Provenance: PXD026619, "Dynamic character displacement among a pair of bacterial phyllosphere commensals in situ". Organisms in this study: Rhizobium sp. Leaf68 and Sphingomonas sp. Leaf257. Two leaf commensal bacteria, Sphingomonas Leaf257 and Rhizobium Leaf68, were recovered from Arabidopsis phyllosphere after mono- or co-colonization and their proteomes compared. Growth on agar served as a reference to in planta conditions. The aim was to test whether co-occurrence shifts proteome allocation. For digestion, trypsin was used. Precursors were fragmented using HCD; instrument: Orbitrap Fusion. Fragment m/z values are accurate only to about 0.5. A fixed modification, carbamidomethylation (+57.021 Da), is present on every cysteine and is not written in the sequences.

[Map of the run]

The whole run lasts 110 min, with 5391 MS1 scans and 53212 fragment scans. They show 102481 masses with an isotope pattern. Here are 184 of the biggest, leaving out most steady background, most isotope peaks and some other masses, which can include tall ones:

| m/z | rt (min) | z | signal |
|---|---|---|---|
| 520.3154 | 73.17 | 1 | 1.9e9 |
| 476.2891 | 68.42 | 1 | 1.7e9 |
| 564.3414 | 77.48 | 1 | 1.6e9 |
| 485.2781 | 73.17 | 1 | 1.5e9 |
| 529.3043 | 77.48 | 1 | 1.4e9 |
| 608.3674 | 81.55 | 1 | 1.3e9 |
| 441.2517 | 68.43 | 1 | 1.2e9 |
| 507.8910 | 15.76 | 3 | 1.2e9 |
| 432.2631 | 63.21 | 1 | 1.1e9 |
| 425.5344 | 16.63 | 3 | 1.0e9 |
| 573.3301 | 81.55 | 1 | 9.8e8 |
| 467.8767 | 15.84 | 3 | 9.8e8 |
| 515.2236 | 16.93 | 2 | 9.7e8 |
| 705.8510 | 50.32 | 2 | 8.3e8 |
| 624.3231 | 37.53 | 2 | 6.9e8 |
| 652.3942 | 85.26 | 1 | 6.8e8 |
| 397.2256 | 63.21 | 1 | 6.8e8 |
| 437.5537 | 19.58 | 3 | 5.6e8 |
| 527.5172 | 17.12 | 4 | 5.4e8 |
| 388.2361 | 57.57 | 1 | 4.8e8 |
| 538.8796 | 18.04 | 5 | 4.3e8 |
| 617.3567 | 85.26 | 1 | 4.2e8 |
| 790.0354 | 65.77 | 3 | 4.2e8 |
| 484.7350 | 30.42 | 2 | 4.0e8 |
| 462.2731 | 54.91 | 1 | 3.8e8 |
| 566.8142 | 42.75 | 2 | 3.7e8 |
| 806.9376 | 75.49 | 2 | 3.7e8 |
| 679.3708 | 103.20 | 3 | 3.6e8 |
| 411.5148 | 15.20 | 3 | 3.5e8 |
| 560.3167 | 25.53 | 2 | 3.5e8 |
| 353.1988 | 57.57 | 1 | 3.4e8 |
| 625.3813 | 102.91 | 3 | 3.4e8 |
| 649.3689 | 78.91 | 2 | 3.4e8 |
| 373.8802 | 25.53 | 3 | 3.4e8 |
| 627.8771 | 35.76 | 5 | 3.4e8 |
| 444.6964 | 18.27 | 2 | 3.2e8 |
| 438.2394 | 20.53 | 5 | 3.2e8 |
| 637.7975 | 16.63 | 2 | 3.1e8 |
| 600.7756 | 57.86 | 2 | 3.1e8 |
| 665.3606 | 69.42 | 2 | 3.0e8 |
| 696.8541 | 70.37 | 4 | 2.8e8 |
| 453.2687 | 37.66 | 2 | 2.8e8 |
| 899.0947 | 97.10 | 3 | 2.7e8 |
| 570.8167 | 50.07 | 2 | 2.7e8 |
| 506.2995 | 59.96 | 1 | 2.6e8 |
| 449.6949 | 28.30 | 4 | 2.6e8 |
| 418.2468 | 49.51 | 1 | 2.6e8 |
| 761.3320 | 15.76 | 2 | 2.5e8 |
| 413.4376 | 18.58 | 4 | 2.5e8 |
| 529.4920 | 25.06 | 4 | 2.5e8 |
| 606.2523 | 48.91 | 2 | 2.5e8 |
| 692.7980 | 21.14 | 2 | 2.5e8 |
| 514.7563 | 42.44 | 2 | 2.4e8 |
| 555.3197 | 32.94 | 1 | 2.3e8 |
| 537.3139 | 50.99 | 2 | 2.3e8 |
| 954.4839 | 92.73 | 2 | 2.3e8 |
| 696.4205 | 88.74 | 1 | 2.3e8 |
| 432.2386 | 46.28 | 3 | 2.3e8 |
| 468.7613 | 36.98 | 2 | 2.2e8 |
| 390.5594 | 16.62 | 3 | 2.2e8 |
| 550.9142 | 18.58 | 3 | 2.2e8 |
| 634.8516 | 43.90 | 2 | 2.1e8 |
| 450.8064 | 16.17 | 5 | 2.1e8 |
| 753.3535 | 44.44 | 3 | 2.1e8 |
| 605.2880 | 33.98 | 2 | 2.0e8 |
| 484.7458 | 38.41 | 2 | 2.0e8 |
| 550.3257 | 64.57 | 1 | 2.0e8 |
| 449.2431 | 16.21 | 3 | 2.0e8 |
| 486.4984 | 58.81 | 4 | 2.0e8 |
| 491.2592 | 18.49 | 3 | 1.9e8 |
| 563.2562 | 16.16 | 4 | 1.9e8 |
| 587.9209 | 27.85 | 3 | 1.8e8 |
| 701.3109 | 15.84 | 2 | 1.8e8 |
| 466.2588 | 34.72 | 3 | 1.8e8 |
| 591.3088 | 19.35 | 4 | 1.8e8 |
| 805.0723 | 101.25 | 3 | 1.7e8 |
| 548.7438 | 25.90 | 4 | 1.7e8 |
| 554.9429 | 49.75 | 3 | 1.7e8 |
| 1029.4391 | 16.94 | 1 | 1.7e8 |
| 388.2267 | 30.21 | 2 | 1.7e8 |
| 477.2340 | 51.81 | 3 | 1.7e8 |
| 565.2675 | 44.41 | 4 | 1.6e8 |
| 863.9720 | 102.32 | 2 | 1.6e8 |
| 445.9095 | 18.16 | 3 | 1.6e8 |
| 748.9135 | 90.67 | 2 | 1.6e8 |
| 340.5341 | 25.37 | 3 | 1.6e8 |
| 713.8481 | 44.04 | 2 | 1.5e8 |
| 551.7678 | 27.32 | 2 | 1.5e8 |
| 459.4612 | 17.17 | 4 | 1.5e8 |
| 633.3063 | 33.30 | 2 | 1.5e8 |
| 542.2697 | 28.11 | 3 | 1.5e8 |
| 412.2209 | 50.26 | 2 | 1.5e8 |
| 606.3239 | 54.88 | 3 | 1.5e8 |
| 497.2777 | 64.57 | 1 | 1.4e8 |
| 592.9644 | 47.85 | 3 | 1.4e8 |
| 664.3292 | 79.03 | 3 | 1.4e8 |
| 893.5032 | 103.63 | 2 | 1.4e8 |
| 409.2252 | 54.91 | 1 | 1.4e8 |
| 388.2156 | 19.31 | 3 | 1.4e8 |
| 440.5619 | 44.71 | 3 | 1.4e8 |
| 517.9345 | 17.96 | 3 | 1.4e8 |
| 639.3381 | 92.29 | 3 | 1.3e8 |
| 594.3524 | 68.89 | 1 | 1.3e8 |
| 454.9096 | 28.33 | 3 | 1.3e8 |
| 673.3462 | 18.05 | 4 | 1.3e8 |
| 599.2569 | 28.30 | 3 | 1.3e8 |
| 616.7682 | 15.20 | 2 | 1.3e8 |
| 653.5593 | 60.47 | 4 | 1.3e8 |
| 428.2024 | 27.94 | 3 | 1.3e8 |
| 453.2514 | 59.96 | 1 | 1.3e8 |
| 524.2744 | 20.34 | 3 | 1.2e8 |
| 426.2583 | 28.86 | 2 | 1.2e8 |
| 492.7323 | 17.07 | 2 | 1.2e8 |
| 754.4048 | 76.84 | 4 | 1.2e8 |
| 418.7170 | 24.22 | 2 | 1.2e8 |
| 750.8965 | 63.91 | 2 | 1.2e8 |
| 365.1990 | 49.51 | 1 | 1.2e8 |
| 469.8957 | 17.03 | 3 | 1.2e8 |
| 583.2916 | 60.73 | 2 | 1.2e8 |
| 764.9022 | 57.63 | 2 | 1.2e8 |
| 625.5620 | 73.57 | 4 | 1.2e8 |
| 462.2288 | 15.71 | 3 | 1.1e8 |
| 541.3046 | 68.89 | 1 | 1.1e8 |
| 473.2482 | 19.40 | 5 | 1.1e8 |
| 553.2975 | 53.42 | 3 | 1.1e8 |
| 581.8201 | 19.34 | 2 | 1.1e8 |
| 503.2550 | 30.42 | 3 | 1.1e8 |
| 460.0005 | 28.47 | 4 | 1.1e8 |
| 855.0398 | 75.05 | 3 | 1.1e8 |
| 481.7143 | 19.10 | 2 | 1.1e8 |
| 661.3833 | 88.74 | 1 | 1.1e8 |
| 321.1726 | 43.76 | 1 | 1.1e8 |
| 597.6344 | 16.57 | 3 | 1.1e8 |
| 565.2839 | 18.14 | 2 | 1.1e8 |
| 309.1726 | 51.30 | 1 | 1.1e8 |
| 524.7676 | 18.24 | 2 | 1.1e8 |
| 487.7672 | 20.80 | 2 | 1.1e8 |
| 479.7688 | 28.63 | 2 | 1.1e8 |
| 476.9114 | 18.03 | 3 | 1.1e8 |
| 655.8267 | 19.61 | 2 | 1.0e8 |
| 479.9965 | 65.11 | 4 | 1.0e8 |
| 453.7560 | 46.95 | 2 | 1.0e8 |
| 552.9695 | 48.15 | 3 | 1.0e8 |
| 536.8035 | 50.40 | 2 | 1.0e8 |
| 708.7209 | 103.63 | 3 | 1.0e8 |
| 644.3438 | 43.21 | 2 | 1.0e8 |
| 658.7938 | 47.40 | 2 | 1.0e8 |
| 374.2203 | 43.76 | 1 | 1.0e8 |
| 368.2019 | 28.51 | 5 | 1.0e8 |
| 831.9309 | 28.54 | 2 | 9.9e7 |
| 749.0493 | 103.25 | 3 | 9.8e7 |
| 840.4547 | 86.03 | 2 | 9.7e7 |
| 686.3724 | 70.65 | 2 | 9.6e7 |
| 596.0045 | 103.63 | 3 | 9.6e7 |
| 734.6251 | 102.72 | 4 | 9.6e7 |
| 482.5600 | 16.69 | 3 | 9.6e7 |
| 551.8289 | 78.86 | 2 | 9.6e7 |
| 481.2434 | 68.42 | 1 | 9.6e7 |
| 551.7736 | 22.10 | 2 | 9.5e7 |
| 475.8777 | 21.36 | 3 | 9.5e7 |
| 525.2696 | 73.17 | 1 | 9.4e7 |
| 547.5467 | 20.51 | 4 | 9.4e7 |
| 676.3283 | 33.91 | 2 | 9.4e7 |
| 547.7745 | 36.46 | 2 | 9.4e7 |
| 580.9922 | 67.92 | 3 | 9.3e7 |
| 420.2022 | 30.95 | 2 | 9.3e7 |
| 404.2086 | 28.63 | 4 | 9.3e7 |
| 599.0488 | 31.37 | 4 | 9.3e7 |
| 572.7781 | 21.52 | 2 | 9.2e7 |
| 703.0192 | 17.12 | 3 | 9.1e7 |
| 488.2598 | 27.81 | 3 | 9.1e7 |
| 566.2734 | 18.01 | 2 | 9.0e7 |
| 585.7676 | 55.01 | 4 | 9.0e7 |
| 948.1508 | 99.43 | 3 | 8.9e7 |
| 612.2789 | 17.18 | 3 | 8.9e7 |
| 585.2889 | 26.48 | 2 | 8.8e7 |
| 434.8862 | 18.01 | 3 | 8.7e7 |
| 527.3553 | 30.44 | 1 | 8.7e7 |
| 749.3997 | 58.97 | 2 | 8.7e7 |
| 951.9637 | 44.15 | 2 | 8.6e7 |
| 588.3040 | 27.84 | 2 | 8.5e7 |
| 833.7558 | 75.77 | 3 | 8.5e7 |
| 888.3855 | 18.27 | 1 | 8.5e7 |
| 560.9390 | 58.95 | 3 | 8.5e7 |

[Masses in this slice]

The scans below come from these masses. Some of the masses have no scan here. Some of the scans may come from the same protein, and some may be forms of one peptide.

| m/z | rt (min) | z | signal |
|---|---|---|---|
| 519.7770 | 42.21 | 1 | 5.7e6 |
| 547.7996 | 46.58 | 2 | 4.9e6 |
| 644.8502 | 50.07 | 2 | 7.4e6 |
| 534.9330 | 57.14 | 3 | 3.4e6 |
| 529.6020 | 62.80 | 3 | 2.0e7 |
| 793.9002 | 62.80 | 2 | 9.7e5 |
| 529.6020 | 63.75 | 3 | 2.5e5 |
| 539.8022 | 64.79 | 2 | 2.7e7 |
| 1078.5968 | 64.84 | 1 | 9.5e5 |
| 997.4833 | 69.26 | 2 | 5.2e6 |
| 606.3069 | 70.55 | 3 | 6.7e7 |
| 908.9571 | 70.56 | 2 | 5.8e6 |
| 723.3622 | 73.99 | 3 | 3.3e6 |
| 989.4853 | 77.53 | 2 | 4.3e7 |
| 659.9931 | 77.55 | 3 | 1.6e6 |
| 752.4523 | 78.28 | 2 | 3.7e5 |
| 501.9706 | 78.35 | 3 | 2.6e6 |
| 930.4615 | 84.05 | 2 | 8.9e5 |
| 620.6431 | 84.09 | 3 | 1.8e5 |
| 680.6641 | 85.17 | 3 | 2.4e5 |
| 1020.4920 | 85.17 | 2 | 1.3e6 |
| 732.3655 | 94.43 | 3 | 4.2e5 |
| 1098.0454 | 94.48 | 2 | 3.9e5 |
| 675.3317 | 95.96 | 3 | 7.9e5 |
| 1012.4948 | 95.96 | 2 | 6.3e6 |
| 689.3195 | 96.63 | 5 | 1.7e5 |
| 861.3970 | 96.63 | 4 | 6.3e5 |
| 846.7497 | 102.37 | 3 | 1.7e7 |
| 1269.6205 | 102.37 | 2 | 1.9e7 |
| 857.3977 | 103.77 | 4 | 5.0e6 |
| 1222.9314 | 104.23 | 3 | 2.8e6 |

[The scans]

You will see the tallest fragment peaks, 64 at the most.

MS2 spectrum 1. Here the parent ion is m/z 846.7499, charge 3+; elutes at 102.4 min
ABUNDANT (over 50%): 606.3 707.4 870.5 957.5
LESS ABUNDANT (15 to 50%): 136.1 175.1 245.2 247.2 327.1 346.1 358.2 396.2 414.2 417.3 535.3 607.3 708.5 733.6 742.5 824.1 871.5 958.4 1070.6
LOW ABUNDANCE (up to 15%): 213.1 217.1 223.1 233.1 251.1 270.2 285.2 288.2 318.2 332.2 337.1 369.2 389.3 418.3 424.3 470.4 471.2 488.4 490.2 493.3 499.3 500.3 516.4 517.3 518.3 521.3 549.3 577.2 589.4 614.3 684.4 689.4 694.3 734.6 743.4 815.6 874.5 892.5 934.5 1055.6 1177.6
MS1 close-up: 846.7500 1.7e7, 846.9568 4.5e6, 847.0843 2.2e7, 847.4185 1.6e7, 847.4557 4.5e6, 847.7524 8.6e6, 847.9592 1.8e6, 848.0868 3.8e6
Call: YSVGQPFLYPDNSLSYTGNFLR
Assignment confidence: 99%
Could also be: none close
Protein: Citrate synthase (N4G62_05980, A0ABU5LPD0, Sphingomonas sanguinis)
Ion assignments:
y8+	957.5
y6+	707.4
y5+	606.3
y7+	870.5
y3-H2O+	417.3
imm. Y	136.1
y8+ isotope	958.4
y13++	742.5
y14++	824.1
y6+ isotope	708.5
b5+	535.3
y5+ isotope	607.3
y7+ isotope	871.5
y9+	1070.6
y1+	175.1
b5-H2O+	517.3
y12++	694.3
b3-H2O+	332.2
b8+	892.5
b9+	1055.6
y2-H2O+	270.2
y6-H2O+	689.4
b2+	251.1
y2+	288.2
b2-H2O+	233.1
a2+	223.1
b8-H2O+	874.5
y4+	549.3
b6-H2O+	614.3

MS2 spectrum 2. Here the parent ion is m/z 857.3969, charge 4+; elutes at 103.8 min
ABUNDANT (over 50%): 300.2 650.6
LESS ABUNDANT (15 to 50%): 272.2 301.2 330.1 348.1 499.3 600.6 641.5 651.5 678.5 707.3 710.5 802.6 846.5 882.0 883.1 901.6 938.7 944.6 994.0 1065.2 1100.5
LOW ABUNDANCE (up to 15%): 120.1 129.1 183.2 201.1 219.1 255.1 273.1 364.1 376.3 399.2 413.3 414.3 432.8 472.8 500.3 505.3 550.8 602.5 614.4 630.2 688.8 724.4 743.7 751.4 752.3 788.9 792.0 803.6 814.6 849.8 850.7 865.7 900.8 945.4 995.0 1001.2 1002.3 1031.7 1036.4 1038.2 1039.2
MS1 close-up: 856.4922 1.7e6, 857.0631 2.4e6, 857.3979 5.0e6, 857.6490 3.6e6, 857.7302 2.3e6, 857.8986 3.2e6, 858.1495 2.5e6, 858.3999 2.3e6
Call: DAHPM[Oxidation]AIMCGVVGALSAFYHDSTDIHDPVQR
Assignment confidence: 85%
Could also be: DAHPMAIM[Oxidation]CGVVGALSAFYHDSTDIHDPVQR (10%)
Positional isomers that this scan does not fully resolve.
Protein: Citrate synthase (N4G62_05980, A0ABU5LPD0, Sphingomonas sanguinis)
Ion assignments for the leading candidate:
y4+	499.3
y19++	1065.2
y16++	944.6
b26+++	938.7
b11++	600.6
y12++ or y19+++	710.5
y7-H2O+	846.5
b10+	1100.5
b13++	678.5
y20+++	743.7
b10++	550.8
y5+	614.4
y17++	1001.2
b7+	752.3
y6+	751.4
y13++	792.0
y18++ or b29-H2O+++	1036.4
y4+ isotope	500.3
y7++	432.8
y16+++	630.2
imm. F	120.1
b17++	849.8

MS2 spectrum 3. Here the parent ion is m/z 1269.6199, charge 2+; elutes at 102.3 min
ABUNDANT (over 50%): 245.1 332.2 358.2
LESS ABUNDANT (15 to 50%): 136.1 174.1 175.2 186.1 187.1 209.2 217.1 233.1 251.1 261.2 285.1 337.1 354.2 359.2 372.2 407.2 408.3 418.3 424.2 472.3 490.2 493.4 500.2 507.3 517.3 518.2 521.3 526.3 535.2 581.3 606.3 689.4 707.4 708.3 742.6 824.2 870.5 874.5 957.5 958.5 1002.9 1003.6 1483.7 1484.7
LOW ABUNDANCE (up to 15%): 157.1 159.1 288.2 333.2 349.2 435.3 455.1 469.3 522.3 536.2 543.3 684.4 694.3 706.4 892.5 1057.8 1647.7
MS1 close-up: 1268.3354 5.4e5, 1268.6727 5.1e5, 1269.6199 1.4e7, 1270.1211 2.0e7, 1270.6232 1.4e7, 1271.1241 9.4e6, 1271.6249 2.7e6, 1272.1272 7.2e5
Same neutral mass as scan 1, in a different charge state and at about the same time. The peaks in common include scan 1's b5+, b8+, y2+, y5+, y6+, y7+, y8+ and y13++.
Call: YSVGQPFLYPDNSLSYTGNFLR
Assignment confidence: 99%
Could also be: none close
Protein: Citrate synthase (N4G62_05980, A0ABU5LPD0, Sphingomonas sanguinis)
Ion assignments:
b3-H2O+	332.2
y17++	1002.9
y6+	707.4
b5+	535.2
y5+	606.3
y8+	957.5
y13+	1483.7
b2-H2O+	233.1
b5-H2O+	517.3
y7+	870.5
b2+	251.1
b4+	407.2
y3-NH3+	418.3
y8+ isotope	958.5
a5+	507.3
y13++	742.6
b8-H2O+	874.5
y6-H2O+	689.4
y6+ isotope	708.3
b5+ isotope	536.2
b8+	892.5
y1-H2O+	157.1
y2+	288.2
y3+	435.3

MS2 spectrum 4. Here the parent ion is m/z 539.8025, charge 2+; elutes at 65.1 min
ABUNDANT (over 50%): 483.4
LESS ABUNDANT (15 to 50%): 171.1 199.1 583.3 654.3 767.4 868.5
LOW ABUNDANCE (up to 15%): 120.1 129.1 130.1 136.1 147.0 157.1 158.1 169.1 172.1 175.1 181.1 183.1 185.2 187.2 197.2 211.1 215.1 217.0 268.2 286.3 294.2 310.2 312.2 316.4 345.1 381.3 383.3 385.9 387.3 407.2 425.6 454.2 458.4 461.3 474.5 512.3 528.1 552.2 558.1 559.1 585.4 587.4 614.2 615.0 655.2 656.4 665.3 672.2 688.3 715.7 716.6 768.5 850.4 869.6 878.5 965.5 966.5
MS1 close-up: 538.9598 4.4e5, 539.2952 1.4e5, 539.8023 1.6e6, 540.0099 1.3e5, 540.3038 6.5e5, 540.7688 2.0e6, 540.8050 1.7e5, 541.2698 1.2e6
Call: IPTIAAMAYK
Assignment confidence: 99%
Could also be: none close
Protein: Citrate synthase (N4G62_05980, A0ABU5LPD0, Sphingomonas sanguinis)
Ion assignments:
y9++	483.4
y6+	654.3
y7+	767.4
y8+	868.5
y5+	583.3
y9+	965.5
b2+	211.1
a2+	183.1
b3+	312.2
b3-H2O+	294.2
y8+ isotope	869.6
y7+ isotope	768.5
y1-H2O+	129.1
y6+ isotope	655.2
y1+	147.0
y2+	310.2
y3+	381.3
y4+	512.3
imm. Y	136.1
y8-H2O+	850.4
y9+ isotope	966.5
b4-H2O+	407.2

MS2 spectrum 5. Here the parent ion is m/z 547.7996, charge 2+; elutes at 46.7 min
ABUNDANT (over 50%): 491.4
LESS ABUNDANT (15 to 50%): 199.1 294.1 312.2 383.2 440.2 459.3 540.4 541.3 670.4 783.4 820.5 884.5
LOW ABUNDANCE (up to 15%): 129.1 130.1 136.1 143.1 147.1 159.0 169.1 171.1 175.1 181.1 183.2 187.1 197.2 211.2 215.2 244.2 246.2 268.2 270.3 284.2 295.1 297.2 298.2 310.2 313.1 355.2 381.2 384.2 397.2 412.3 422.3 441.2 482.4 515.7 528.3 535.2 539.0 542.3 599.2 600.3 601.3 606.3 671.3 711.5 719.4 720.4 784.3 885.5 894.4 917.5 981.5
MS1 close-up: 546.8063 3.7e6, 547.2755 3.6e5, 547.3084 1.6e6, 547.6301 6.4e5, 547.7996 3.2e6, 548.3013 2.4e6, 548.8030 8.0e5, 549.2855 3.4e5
Compared with scan 4, this peptide measures about 15.99 Da heavier. Shared peaks include that scan's b2+, b3+, y1+, y2+ and y3+. Moved by the same mass: scan 4's y4+ to 528.3, y5+ to 599.2, y6+ to 670.4, y7+ to 783.4, y8+ to 884.5.
Call: IPTIAAM[Oxidation]AYK
Assignment confidence: 99%
Could also be: none close
Protein: Citrate synthase (N4G62_05980, A0ABU5LPD0, Sphingomonas sanguinis)
Ion assignments:
y9++	491.4
y6+	670.4
y7+	783.4
y8+	884.5
b3+	312.2
b3-H2O+	294.1
y5+	599.2
a2+	183.2
b2+	211.2
y1-H2O+	129.1
y9+	981.5
y7+ isotope	784.3
y1+	147.1
y8+ isotope	885.5
y6+ isotope	671.3
a4+	397.2
y4+	528.3
precursor-H2O++	539.0
y5+ isotope	600.3
imm. Y	136.1
y3+	381.2
a3+	284.2
y2+	310.2

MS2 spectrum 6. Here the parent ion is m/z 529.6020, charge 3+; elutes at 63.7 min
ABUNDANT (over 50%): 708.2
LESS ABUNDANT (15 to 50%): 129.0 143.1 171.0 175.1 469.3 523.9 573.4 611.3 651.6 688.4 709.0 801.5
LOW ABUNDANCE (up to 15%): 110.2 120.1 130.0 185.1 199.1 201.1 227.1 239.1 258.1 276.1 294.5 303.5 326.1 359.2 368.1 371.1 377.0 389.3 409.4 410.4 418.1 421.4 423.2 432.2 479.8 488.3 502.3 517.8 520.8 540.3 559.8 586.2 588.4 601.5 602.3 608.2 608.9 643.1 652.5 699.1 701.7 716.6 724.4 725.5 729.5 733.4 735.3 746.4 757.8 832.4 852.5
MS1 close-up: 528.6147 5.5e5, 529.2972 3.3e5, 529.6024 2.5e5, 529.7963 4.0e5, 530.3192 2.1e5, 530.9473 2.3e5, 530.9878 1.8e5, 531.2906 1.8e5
Call: HTMVHEQLAAFFR
Assignment confidence: 99%
Could also be: none close
Protein: Citrate synthase (N4G62_05980, A0ABU5LPD0, Sphingomonas sanguinis)
Ion assignments:
y1+	175.1
y5+	611.3
y3+	469.3
precursor-H2O+++	523.9
y6+	724.4
b7++	432.2
y9++ or b10++	559.8
b6-H2O++	359.2
y4+	540.3
b8-H2O++	479.8
imm. F	120.1
y7+	852.5
b5-H2O+	588.4
b2+	239.1
b6+	735.3

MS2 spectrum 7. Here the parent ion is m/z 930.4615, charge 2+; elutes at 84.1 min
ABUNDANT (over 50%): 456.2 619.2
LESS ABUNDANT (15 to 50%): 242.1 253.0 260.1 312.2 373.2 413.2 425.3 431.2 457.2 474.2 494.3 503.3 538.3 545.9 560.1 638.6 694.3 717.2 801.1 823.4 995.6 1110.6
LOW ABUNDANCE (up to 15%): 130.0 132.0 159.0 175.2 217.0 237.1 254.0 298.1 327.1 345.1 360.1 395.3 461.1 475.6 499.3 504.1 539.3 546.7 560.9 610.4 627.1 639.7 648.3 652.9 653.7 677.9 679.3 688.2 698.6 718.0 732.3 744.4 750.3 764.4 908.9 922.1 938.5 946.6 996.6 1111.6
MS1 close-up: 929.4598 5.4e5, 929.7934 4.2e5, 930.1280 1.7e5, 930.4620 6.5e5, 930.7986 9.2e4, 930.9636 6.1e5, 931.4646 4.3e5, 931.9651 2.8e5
Call: [Carbamyl]-SELTYIDGDEGVLLHR
Assignment confidence: 90%
Could also be: none close
Protein: Citrate synthase (N4G62_05980, A0ABU5LPD0, Sphingomonas sanguinis)
Ion assignments:
b4-H2O+	456.2
b5-H2O+	619.2
b4+	474.2
b3+	373.2
y10+	1110.6
b2-H2O+	242.1
y9+	995.6
y6+ or y12++	694.3
y4+	538.3
y2+	312.2
y7+	823.4
b4-H2O+ isotope	457.2
y14++	801.1
y3+	425.3
b2+	260.1
y8+	938.5
y10+ isotope	1111.6
y1+	175.2
y9+ isotope	996.6
b6-H2O+	732.3
y13++	744.4
b6+	750.3
y4+ isotope	539.3
a3+	345.1

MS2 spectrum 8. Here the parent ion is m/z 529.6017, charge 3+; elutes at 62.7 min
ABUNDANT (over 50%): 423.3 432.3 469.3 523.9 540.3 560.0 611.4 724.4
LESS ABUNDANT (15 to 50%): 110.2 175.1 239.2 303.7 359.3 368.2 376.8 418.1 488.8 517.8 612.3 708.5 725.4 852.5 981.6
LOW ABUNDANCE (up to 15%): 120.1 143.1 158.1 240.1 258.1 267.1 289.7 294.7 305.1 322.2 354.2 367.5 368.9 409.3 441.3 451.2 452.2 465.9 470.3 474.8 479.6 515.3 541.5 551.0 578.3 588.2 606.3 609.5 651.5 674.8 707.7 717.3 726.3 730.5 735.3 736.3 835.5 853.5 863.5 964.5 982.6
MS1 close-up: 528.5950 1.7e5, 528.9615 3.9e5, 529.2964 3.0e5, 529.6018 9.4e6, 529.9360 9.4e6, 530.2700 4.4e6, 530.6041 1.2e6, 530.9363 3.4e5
Same precursor as scan 6. Recurring here: that scan's b2+, b6+, b7++, y1+, y4+, y5+, y6+ and y7+.
Call: HTMVHEQLAAFFR
Assignment confidence: 99%
Could also be: none close
Protein: Citrate synthase (N4G62_05980, A0ABU5LPD0, Sphingomonas sanguinis)
Ion assignments:
y5+	611.4
b7++	432.3
precursor-H2O+++	523.9
b7-H2O++	423.3
y6+	724.4
y3+ or b4+	469.3
y4+	540.3
y9++ or b10++	560.0
b5++	303.7
y7+	852.5
b6++	368.2
imm. H	110.2
y8+	981.6
b8++	488.8
b6-H2O++	359.3
b2+	239.2
y5+ isotope	612.3
y1+	175.1
y7-NH3+	835.5
b5-H2O+	588.2
b5+	606.3
b4-H2O+ or y3-H2O+	451.2
b10-H2O++ or y9-H2O++	551.0
y7+ isotope	853.5
y10++	609.5
b6-H2O+	717.3
y2+	322.2
imm. F	120.1
b6+	735.3
a5+	578.3
y11++	674.8
y8+ isotope	982.6
a4+	441.3
b9-H2O++	515.3
b7+	863.5
y8-NH3+	964.5
y1-NH3+	158.1

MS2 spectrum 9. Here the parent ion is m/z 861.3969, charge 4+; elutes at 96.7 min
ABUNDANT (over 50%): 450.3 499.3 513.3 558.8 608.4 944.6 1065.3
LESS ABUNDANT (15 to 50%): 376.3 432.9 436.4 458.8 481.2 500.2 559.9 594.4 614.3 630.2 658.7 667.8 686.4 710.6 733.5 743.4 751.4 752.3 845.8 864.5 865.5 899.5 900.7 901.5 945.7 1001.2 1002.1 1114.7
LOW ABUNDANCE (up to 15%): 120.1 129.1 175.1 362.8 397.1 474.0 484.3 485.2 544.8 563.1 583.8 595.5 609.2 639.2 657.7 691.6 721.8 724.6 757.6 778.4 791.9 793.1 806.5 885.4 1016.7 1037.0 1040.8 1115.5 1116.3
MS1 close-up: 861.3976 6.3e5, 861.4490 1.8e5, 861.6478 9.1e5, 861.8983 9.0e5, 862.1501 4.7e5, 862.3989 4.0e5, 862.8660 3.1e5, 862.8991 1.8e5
Relative to scan 2, this peptide measures about 16.00 Da heavier. The peaks in common include scan 2's y4+, y5+, y6+, y7++, y13++, y16++, y17++ and y19++. Shifted by that mass, divided by the ion's charge: that scan's b10++ to 558.8, b11++ to 608.4, b13++ to 686.4.
Call: DAHPM[Oxidation]AIM[Oxidation]CGVVGALSAFYHDSTDIHDPVQR
Assignment confidence: 99%
Could also be: none close
Protein: Citrate synthase (N4G62_05980, A0ABU5LPD0, Sphingomonas sanguinis)
Ion assignments:
y4+	499.3
y19++	1065.3
b10++	558.8
y16++	944.6
b11++	608.4
b8++	450.3
y19+++ or y12++	710.6
y20++	1114.7
b7+	752.3
y5+	614.3
y6++	376.3
y17++	1001.2
y14++	865.5
b8+	899.5
y6+	751.4
y7++	432.9
b13++	686.4
y4+ isotope	500.2
y7+	864.5
y18+++	691.6
y1+	175.1
b15++	778.4
imm. F	120.1
b12++	657.7
y13++	791.9
b14++	721.8
b6+	639.2

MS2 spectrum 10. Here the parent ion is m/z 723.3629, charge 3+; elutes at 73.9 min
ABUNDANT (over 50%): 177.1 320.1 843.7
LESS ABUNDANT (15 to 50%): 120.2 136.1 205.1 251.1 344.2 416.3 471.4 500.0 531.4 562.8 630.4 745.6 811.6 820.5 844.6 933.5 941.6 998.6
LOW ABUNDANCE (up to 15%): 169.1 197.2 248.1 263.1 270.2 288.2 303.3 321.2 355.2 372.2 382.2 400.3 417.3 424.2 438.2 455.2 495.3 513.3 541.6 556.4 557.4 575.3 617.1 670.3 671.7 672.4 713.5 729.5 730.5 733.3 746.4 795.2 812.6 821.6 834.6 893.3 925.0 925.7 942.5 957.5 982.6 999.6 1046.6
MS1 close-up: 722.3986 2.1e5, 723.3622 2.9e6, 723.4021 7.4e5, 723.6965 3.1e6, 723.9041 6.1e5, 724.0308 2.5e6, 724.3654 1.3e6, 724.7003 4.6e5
Call: GFDYPVM[Oxidation]SGSIGPDVVDIRK
Assignment confidence: 99%
Could also be: none close
Protein: Citrate synthase (N4G62_05980, A0ABU5LPD0, Sphingomonas sanguinis)
Ion assignments:
y16++	843.7
b3+	320.1
a2+	177.1
b2+	205.1
y3+	416.3
y9+	998.6
y16+++	562.8
y14++	745.6
imm. Y	136.1
y9++	500.0
imm. F	120.2
b18++	933.5
y5+	630.4
y8+	941.6
y8++	471.4
y4+	531.4
y6+	729.5
y9+ isotope	999.6
a4+	455.2
y15++	795.2
y17+++	617.1
y11+++	400.3
y16-H2O++	834.6
y18++	982.6
y3+ isotope	417.3
y10++	556.4
y4-H2O+	513.3
y6+ isotope	730.5
y2+	303.3
y8+ isotope	942.5

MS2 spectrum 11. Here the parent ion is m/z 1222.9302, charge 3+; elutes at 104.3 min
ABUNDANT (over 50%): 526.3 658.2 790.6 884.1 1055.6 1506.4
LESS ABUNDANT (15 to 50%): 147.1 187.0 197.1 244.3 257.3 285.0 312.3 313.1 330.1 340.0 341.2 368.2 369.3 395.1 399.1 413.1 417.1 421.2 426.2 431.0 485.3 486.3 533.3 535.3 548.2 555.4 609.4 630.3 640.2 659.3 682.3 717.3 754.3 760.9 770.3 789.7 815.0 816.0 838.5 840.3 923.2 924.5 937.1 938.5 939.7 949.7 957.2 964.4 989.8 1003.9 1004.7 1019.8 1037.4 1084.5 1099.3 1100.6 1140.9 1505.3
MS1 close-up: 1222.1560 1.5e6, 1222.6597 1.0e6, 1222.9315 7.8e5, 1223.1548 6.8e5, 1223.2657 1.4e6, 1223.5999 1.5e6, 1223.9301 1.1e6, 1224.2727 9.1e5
Call: LAGSSGANPFACIAAGIACLWGPAHGGANEAALNMLR
Assignment confidence: 60%
Could also be: none close
Protein: Citrate synthase (N4G62_05980, A0ABU5LPD0, Sphingomonas sanguinis), if the peptide is right
Ion assignments:
b8+	658.2
y4+	533.3
b8+ isotope	659.3
y29++	1505.3
y19++	1019.8
y6+	717.3
y18++	939.7
b8++	330.1

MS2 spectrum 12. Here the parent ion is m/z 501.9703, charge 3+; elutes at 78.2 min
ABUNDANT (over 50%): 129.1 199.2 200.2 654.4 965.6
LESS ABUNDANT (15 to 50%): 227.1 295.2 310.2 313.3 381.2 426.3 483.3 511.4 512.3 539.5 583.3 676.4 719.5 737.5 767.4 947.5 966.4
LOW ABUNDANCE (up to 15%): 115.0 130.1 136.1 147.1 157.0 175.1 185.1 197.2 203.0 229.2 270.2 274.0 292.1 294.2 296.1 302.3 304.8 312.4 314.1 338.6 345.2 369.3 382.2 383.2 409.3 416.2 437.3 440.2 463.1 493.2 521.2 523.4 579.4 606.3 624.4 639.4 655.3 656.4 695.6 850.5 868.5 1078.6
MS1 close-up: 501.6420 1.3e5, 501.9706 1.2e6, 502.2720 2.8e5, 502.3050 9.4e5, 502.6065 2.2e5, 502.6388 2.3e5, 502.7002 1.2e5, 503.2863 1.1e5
Compared with scan 4, this peptide measures about 425.30 Da heavier. The peaks in common include that scan's y3+, y4+, y5+, y6+, y7+, y8+, y9+ and y9++. Shifted by that mass: scan 4's b3+ to 737.5 (b7+ here).
Call: LIAKIPTIAAMAYK
Assignment confidence: 99%
Could also be: none close
Protein: Citrate synthase (N4G62_05980, A0ABU5LPD0, Sphingomonas sanguinis)
Ion assignments:
a2+	199.2
y6+	654.4
y9+	965.6
y1-H2O+	129.1
y5+	583.3
b5+	539.5
b4+	426.3
y2+	310.2
y3+	381.2
b7+	737.5
b2+	227.1
y4+	512.3
y7+	767.4
y9+ isotope	966.4
b7-H2O+	719.5
y9-H2O+	947.5
a5+	511.4
y9++	483.3
y1+	147.1
y6+ isotope	655.3
b5++ or a3+	270.2
y8+	868.5
imm. Y	136.1
y10+	1078.6
y12++	639.4
b7++	369.3
b4-NH3+	409.3
y3+ isotope	382.2

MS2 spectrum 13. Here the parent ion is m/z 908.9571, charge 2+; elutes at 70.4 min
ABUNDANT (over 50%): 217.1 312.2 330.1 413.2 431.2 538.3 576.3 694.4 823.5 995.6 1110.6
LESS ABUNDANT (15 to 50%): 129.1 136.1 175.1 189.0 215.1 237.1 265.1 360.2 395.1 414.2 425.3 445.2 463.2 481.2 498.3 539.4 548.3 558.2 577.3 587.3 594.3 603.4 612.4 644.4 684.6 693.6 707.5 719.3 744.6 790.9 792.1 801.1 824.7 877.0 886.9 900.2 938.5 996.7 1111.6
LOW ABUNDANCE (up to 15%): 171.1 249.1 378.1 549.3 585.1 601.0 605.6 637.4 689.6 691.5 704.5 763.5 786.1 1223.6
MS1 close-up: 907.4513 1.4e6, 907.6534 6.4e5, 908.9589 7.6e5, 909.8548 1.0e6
Relative to scan 7, this peptide measures about 43.01 Da lighter. The peaks in common include scan 7's y3+, y4+, y7+, y8+, y9+, y10+, y13++ and y14++. Shifted by that mass: scan 7's b2+ to 217.1, b3+ to 330.1, b4+ to 431.2, b6+ to 707.5.
Call: SELTYIDGDEGVLLHR
Assignment confidence: 99%
Could also be: none close
Protein: Citrate synthase (N4G62_05980, A0ABU5LPD0, Sphingomonas sanguinis)
Ion assignments:
b2+	217.1
y9+	995.6
b4-H2O+	413.2
y10+	1110.6
b5-H2O+	576.3
y4+	538.3
y2+	312.2
y7+	823.5
y6+	694.4
b3+	330.1
b4+	431.2
y13++	744.6
y3+	425.3
y1+	175.1
y9+ isotope	996.7
y10+ isotope	1111.6
y14++	801.1
precursor-H2O++	900.2
imm. Y	136.1
y11++	612.4
a2+	189.0
b5+	594.3
y8+	938.5
b5-H2O+ isotope	577.3
b6+	707.5
y9++	498.3
y4+ isotope	539.4
y7+ isotope	824.7
b4-H2O+ isotope	414.2
y5+	637.4
y11+	1223.6

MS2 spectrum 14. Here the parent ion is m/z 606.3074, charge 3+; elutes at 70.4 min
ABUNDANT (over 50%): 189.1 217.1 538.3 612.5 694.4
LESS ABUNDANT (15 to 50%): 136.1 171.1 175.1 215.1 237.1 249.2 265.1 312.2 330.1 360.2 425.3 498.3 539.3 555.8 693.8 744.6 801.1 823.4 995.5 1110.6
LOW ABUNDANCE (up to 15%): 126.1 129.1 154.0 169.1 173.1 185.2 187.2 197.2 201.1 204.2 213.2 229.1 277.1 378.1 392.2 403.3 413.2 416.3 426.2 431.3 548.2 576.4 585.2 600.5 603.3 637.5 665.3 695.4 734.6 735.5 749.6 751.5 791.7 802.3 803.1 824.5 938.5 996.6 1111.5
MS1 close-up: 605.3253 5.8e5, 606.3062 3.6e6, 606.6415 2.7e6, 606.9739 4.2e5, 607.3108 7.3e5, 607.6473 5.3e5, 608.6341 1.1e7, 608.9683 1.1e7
Same neutral mass as scan 13, at another charge and at about the same time. Shared peaks include that scan's y7+, y8+, y9+, y9++, y10+, y11++, y13++ and y14++.
Call: SELTYIDGDEGVLLHR
Assignment confidence: 99%
Could also be: none close
Protein: Citrate synthase (N4G62_05980, A0ABU5LPD0, Sphingomonas sanguinis)
Ion assignments:
b2+	217.1
a2+	189.1
y6+	694.4
y4+	538.3
y11++	612.5
y10++	555.8
y2+	312.2
imm. Y	136.1
y3+	425.3
y13++	744.6
y10+	1110.6
y9+	995.5
y12++	693.8
y9++	498.3
y7+	823.4
y1+	175.1
y4+ isotope	539.3
b3+	330.1
y14++	801.1
y6+ isotope	695.4
b4-H2O+	413.2
y10+ isotope	1111.5
y11-H2O++	603.3
y7+ isotope	824.5
b4+ or b8-H2O++	431.3
y3++	213.2
y13-H2O++	735.5
y5+	637.5
y8+	938.5
y3+ isotope	426.2
y9+ isotope	996.6
precursor-H2O+++	600.5

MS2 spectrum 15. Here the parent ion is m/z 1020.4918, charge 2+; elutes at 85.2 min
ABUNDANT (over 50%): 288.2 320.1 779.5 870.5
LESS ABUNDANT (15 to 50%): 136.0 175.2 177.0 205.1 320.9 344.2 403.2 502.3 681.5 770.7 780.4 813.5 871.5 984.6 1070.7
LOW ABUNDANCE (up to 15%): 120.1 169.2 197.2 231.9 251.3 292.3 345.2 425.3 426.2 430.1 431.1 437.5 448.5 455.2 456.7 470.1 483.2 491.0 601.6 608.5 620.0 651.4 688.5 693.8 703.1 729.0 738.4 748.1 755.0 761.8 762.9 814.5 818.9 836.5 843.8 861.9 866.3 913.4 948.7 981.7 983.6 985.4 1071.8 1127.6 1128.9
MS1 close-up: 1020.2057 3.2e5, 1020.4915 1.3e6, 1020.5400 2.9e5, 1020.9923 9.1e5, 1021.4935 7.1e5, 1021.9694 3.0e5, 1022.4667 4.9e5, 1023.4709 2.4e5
Against scan 10, this peptide measures about 128.10 Da lighter. The peaks in common include scan 10's b2+ and b3+. Shifted by that mass: scan 10's y2+ to 175.2 (y1+ here), y3+ to 288.2 (y2+ here), y4+ to 403.2 (y3+ here), y5+ to 502.3 (y4+ here), y8+ to 813.5 (y7+ here).
Call: GFDYPVM[Oxidation]SGSIGPDVVDIR
Assignment confidence: 99%
Could also be: none close
Protein: Citrate synthase (N4G62_05980, A0ABU5LPD0, Sphingomonas sanguinis)
Ion assignments:
y2+	288.2
y8+	870.5
b3+	320.1
y15++	779.5
y8+ isotope	871.5
b2+	205.1
y3+	403.2
y1+	175.2
y13++	681.5
imm. Y	136.0
y7+	813.5
y4+	502.3
a2+	177.0
y10+	1070.7
y7+ isotope	814.5
a4+	455.2
y9+	983.6
y11+	1127.6
imm. F	120.1
b4+	483.2
b8+	913.4
a6+	651.4
y10+ isotope	1071.8

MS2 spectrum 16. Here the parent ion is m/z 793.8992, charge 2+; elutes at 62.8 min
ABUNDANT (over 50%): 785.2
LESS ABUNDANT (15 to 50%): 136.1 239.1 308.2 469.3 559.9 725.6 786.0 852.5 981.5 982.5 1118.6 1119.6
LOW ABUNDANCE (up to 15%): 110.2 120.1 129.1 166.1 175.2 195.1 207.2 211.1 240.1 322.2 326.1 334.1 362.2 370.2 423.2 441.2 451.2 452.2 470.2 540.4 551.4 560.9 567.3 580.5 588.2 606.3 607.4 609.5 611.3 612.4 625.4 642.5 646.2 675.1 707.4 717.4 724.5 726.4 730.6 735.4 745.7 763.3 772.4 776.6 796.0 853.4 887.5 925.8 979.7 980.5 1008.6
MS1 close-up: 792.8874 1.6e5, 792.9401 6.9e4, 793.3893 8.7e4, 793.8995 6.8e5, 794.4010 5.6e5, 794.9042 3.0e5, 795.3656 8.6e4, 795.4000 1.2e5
The same neutral mass as scan 6, at another charge. Recurring here: scan 6's b2+, b6+, y1+, y4+, y5+, y6+ and y7+.
Call: HTMVHEQLAAFFR
Assignment confidence: 99%
Could also be: none close
Protein: Citrate synthase (N4G62_05980, A0ABU5LPD0, Sphingomonas sanguinis)
Ion assignments:
precursor-H2O++	785.2
b2+	239.1
y12++	725.6
b4+ or y3+	469.3
y9+	1118.6
y9++ or b10++	559.9
y8+	981.5
y7+	852.5
y9+ isotope	1119.6
y8+ isotope	982.5
y11++	675.1
y7+ isotope	853.4
y1+	175.2
b3+	370.2
b4-H2O+ or y3-H2O+	451.2
y5+	611.3
b5+	606.3
y6+	724.5
y10++	609.5
a4+	441.2
b6+	735.4
y2+	322.2
y4+	540.4
b6-H2O+	717.4
a2+	211.1
imm. F	120.1

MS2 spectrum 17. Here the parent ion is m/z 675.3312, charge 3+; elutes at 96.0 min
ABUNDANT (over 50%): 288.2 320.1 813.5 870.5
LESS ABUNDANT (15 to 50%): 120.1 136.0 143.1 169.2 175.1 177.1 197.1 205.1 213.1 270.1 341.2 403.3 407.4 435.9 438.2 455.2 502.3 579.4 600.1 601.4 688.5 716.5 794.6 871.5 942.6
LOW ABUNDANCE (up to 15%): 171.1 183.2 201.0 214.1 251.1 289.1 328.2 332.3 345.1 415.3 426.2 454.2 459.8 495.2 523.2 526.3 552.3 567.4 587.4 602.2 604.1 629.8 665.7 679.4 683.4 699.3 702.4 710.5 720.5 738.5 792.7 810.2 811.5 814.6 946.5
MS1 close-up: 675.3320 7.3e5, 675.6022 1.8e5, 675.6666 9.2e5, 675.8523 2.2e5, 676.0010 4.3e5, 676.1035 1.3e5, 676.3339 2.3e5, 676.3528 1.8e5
Compared with scan 15, this peptide measures about 16.00 Da lighter. Recurring here: that scan's b2+, b3+, y1+, y2+, y3+, y4+, y7+ and y8+.
Call: GFDYPVMSGSIGPDVVDIR
Assignment confidence: 99%
Could also be: none close
Protein: Citrate synthase (N4G62_05980, A0ABU5LPD0, Sphingomonas sanguinis)
Ion assignments:
y8+	870.5
y2+	288.2
y7+	813.5
b3+	320.1
y5+	601.4
a2+	177.1
y4+	502.3
y7++	407.4
y6+	716.5
y8+ isotope	871.5
b2+	205.1
imm. F	120.1
y3+	403.3
y8++	435.9
imm. Y	136.0
y1+	175.1
a4+	455.2
b16++	811.5
y5+ isotope	602.2
a5+	552.3
y7+ isotope	814.6
b6+	679.4

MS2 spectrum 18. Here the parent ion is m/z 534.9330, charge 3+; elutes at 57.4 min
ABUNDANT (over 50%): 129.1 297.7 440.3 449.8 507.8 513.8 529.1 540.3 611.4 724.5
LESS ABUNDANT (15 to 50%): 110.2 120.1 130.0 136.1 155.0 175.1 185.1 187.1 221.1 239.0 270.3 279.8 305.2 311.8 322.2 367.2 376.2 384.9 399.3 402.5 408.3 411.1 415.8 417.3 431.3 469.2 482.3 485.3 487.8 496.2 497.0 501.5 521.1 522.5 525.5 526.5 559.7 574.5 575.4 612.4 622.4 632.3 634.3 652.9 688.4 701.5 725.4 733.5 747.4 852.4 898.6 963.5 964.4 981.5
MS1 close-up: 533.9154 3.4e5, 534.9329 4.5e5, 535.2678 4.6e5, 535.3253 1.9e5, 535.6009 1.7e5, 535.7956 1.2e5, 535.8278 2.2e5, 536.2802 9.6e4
Relative to scan 6, the neutral mass is about 15.99 Da heavier. Shared peaks include that scan's b2+, y1+, y3+, y4+, y5+, y6+ and y7+. Shifted by that mass, divided by the ion's charge: that scan's b7++ to 440.3.
Call: HTM[Oxidation]VHEQLAAFFR
Assignment confidence: 99%
Could also be: none close
Protein: Citrate synthase (N4G62_05980, A0ABU5LPD0, Sphingomonas sanguinis)
Ion assignments:
y5+	611.4
precursor-H2O+++	529.1
b7++	440.3
y6+	724.5
y4+	540.3
y12++	733.5
y1+	175.1
b5++	311.8
imm. F	120.1
imm. H	110.2
y7+	852.4
b4+	485.3
y9++	559.7
y8+	981.5
y3+	469.2
y8-H2O++	482.3
y6+ isotope	725.4
b6++	376.2
y5+ isotope	612.4
b5+	622.4
b8-H2O++	487.8
y2+	322.2
y2-NH3+	305.2
b11-H2O++	632.3
b2-H2O+	221.1
b6-H2O++	367.2
b2+	239.0

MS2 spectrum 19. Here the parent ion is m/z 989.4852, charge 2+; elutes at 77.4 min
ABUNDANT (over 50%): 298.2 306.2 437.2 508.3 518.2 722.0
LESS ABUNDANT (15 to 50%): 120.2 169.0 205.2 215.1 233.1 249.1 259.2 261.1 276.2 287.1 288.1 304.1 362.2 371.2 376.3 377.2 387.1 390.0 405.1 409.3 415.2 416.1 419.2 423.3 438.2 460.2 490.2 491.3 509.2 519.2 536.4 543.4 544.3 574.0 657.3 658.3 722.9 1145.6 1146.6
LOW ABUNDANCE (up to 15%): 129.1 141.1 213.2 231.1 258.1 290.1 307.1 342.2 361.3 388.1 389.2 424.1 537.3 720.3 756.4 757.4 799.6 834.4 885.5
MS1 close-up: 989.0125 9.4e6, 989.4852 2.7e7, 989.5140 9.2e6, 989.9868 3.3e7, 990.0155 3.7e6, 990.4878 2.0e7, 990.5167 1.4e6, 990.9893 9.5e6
Call: MTFGVPAEPYEVNPAVEK
Assignment confidence: 99%
Could also be: none close
Protein: Citrate synthase (N4G62_05980, A0ABU5LPD0, Sphingomonas sanguinis)
Ion assignments:
a5+	508.3
b4+	437.2
y13++	722.0
b5-H2O+	518.2
y5+	543.4
y2+	276.2
b2+	233.1
y10+	1145.6
b5+	536.4
b3-H2O+	362.2
y6+	657.3
a2+	205.2
imm. F	120.2
y2-NH3+	259.2
a4+	409.3
b2-H2O+	215.1
b4+ isotope	438.2
y5+ isotope	544.3
b4-H2O+	419.2
b5-H2O+ isotope	519.2
y8+	885.5
y7+	756.4
y1-H2O+	129.1
y2-H2O+	258.1
b5+ isotope	537.3

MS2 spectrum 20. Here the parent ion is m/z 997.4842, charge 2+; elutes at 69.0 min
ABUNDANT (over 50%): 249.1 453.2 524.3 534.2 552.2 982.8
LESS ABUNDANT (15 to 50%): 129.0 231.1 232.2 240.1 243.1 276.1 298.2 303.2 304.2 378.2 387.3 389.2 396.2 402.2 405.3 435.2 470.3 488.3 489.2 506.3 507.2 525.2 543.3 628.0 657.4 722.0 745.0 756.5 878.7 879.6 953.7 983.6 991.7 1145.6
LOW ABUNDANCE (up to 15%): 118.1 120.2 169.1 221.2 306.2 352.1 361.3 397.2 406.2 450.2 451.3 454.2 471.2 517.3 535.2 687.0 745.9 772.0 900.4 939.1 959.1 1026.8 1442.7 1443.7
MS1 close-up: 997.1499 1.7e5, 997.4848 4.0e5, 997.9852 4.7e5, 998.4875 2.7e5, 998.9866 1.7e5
Against scan 19, this peptide measures about 16.00 Da heavier. Shared peaks include scan 19's y2+, y5+, y6+, y7+, y10+ and y13++. Shifted by that mass: that scan's b2+ to 249.1, b4+ to 453.2, b5+ to 552.2.
Call: M[Oxidation]TFGVPAEPYEVNPAVEK
Assignment confidence: 99%
Could also be: none close
Protein: Citrate synthase (N4G62_05980, A0ABU5LPD0, Sphingomonas sanguinis)
Ion assignments:
a5+	524.3
b2+	249.1
b4+	453.2
b5-H2O+	534.2
b5+	552.2
b3+	396.2
y13++	722.0
y5+	543.3
y1-H2O+	129.0
b2-H2O+	231.1
b4-H2O+	435.2
y6+	657.4
y7+	756.5
y10+	1145.6
y2+	276.1
b3-H2O+	378.2
y13+	1442.7
b5-H2O+ isotope	535.2
y13+ isotope	1443.7
b4+ isotope	454.2
a2+	221.2
b3+ isotope	397.2

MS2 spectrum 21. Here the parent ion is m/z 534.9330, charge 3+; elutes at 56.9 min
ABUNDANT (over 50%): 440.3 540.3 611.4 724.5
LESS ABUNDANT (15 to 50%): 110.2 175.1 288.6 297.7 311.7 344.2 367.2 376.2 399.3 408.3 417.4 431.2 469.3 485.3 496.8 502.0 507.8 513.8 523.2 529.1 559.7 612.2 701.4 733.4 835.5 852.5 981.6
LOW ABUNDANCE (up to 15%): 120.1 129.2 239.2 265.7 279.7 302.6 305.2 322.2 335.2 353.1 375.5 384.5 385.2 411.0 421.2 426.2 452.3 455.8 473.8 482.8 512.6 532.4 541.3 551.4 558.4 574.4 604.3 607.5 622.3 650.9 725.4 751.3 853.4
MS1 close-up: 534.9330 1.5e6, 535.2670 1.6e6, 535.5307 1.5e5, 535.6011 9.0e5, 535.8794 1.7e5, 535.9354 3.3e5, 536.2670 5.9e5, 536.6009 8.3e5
Same precursor as scan 18 and at about the same time. The peaks in common include that scan's y3+, y4+, y5+, y6+, y7+, y8+, y9++ and y12++.
Call: HTM[Oxidation]VHEQLAAFFR
Assignment confidence: 99%
Could also be: none close
Protein: Citrate synthase (N4G62_05980, A0ABU5LPD0, Sphingomonas sanguinis)
Ion assignments:
y5+	611.4
b7++	440.3
y6+	724.5
y4+	540.3
b7-H2O++	431.2
y7+	852.5
precursor-H2O+++	529.1
b6++	376.2
y9++	559.7
y8+	981.6
imm. H	110.2
b5++	311.7
b8++	496.8
y12++	733.4
y1+	175.1
y3+	469.3
y5+ isotope	612.2
b4+	485.3
y7-NH3+	835.5
b9++	532.4
b5+	622.3
y6+ isotope	725.4
imm. F	120.1
y7+ isotope	853.4
b6+	751.3
y2-NH3+	305.2
b2+	239.2
y4+ isotope	541.3
y2+	322.2
b5-H2O+	604.3
y3-NH3+	452.3

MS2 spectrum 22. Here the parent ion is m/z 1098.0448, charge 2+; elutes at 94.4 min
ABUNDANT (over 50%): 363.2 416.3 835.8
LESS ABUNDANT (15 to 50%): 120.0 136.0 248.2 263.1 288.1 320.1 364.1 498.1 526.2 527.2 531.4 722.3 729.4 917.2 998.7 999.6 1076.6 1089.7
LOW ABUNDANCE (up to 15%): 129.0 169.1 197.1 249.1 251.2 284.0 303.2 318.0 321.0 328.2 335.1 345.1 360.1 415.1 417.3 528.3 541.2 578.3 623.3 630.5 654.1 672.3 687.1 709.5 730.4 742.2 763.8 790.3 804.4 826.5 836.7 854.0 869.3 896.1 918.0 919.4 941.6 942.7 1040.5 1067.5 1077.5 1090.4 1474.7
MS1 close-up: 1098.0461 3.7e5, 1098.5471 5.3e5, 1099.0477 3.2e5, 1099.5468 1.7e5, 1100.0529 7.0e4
Compared with scan 10, the neutral mass is about 27.01 Da heavier. Shared peaks include that scan's y2+, y3+, y4+, y5+, y6+, y8+ and y9+.
Call: [Carbamyl]-GFDYPVMSGSIGPDVVDIRK
Assignment confidence: 85%
Could also be: none close
Protein: Citrate synthase (N4G62_05980, A0ABU5LPD0, Sphingomonas sanguinis)
Ion assignments:
y16++	835.8
b3+	363.2
y3+	416.3
y17++	917.2
y9+	998.7
y6+	729.4
b4+	526.2
y9+ isotope	999.6
imm. Y	136.0
b2+	248.2
b6+	722.3
b3+ isotope	364.1
y4+	531.4
imm. F	120.0
b5+	623.3
y8+	941.6
y6+ isotope	730.4
b3-H2O+	345.1
y2+	303.2
y8+ isotope	942.7
y5+	630.5
y1-H2O+	129.0
y13++	672.3
y3+ isotope	417.3
b10-NH3+	1067.5
a3+	335.1

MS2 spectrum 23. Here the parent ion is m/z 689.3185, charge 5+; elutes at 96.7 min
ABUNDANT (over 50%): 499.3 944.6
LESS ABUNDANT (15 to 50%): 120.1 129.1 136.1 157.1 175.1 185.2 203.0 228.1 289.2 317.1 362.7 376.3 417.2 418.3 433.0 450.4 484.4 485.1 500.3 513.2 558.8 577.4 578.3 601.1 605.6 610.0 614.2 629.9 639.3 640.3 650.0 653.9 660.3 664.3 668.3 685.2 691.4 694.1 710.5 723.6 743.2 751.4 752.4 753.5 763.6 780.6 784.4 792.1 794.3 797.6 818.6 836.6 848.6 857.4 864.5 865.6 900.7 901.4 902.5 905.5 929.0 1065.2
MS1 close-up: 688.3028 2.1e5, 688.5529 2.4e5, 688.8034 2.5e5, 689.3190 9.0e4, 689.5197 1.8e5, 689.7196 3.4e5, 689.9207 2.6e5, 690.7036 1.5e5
Same neutral mass as scan 9, at another charge and at about the same time. The peaks in common include that scan's y6+, y7+, y7++, y13++, y14++, y16++, y18+++ and y19++.
Call: DAHPM[Oxidation]AIM[Oxidation]CGVVGALSAFYHDSTDIHDPVQR
Assignment confidence: 99%
Could also be: none close
Protein: Citrate synthase (N4G62_05980, A0ABU5LPD0, Sphingomonas sanguinis)
Ion assignments:
y4+	499.3
y16++	944.6
y18+++	691.4
b7+	752.4
b8++	450.4
y7++	433.0
y5+	614.2
b10++	558.8
y13++	792.1
imm. Y	136.1
y1-H2O+	157.1
y19+++ or y12++	710.5
y4+ isotope	500.3
y1+	175.1
b7+ isotope	753.5
b17++	857.4
imm. F	120.1
y14++	865.6
y7+	864.5
y15+++	601.1
y19++	1065.2
y15++	901.4
y6+	751.4
b6+	639.3

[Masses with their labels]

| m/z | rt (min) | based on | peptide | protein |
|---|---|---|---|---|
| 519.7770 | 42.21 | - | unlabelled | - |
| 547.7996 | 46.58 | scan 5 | IPTIAAM[Oxidation]AYK | Citrate synthase (A0ABU5LPD0) |
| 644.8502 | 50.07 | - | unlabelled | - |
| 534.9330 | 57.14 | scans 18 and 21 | HTM[Oxidation]VHEQLAAFFR | Citrate synthase (A0ABU5LPD0) |
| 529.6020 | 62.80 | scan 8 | HTMVHEQLAAFFR | Citrate synthase (A0ABU5LPD0) |
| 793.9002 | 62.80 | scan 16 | HTMVHEQLAAFFR | Citrate synthase (A0ABU5LPD0) |
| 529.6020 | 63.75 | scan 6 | HTMVHEQLAAFFR | Citrate synthase (A0ABU5LPD0) |
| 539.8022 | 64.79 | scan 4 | IPTIAAMAYK | Citrate synthase (A0ABU5LPD0) |
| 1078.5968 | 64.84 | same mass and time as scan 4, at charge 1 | IPTIAAMAYK | Citrate synthase (A0ABU5LPD0) |
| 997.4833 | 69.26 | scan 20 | M[Oxidation]TFGVPAEPYEVNPAVEK | Citrate synthase (A0ABU5LPD0) |
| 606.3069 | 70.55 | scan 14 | SELTYIDGDEGVLLHR | Citrate synthase (A0ABU5LPD0) |
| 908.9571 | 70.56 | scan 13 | SELTYIDGDEGVLLHR | Citrate synthase (A0ABU5LPD0) |
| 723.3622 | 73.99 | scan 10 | GFDYPVM[Oxidation]SGSIGPDVVDIRK | Citrate synthase (A0ABU5LPD0) |
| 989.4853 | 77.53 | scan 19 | MTFGVPAEPYEVNPAVEK | Citrate synthase (A0ABU5LPD0) |
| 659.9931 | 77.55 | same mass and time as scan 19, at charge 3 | MTFGVPAEPYEVNPAVEK | Citrate synthase (A0ABU5LPD0) |
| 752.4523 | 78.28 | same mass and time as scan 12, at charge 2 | LIAKIPTIAAMAYK | Citrate synthase (A0ABU5LPD0) |
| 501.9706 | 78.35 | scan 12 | LIAKIPTIAAMAYK | Citrate synthase (A0ABU5LPD0) |
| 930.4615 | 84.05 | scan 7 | [Carbamyl]-SELTYIDGDEGVLLHR | Citrate synthase (A0ABU5LPD0) |
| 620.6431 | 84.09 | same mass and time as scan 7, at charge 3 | [Carbamyl]-SELTYIDGDEGVLLHR | Citrate synthase (A0ABU5LPD0) |
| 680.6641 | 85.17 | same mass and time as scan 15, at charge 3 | GFDYPVM[Oxidation]SGSIGPDVVDIR | Citrate synthase (A0ABU5LPD0) |
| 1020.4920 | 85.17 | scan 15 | GFDYPVM[Oxidation]SGSIGPDVVDIR | Citrate synthase (A0ABU5LPD0) |
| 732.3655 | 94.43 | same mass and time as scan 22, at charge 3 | [Carbamyl]-GFDYPVMSGSIGPDVVDIRK | Citrate synthase (A0ABU5LPD0) |
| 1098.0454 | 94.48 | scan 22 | [Carbamyl]-GFDYPVMSGSIGPDVVDIRK | Citrate synthase (A0ABU5LPD0) |
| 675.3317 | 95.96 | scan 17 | GFDYPVMSGSIGPDVVDIR | Citrate synthase (A0ABU5LPD0) |
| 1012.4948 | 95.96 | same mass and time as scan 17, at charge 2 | GFDYPVMSGSIGPDVVDIR | Citrate synthase (A0ABU5LPD0) |
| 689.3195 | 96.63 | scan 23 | DAHPM[Oxidation]AIM[Oxidation]CGVVGALSAFYHDSTDIHDPVQR | Citrate synthase (A0ABU5LPD0) |
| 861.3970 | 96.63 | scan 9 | DAHPM[Oxidation]AIM[Oxidation]CGVVGALSAFYHDSTDIHDPVQR | Citrate synthase (A0ABU5LPD0) |
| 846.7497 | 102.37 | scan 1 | YSVGQPFLYPDNSLSYTGNFLR | Citrate synthase (A0ABU5LPD0) |
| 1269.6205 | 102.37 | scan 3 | YSVGQPFLYPDNSLSYTGNFLR | Citrate synthase (A0ABU5LPD0) |
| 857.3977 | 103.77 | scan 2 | DAHPM[Oxidation]AIMCGVVGALSAFYHDSTDIHDPVQR (site uncertain) | Citrate synthase (A0ABU5LPD0) |
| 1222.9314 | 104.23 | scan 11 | LAGSSGANPFACIAAGIACLWGPAHGGANEAALNMLR (uncertain) | Citrate synthase (A0ABU5LPD0), if the peptide is right |

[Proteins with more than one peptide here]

- Scans 1, 2, 3, 4, 5, 6, 7, 8, 9, 10, 12, 13, 14, 15, 16, 17, 18, 19, 20, 21, 22 and 23: 9 peptides of Citrate synthase (N4G62_05980, A0ABU5LPD0, Sphingomonas sanguinis). These scans cover residues 13-32, 54-69, 110-122, 127-157 and 164-217 of its 427 residues. Scan 11 may belong here too.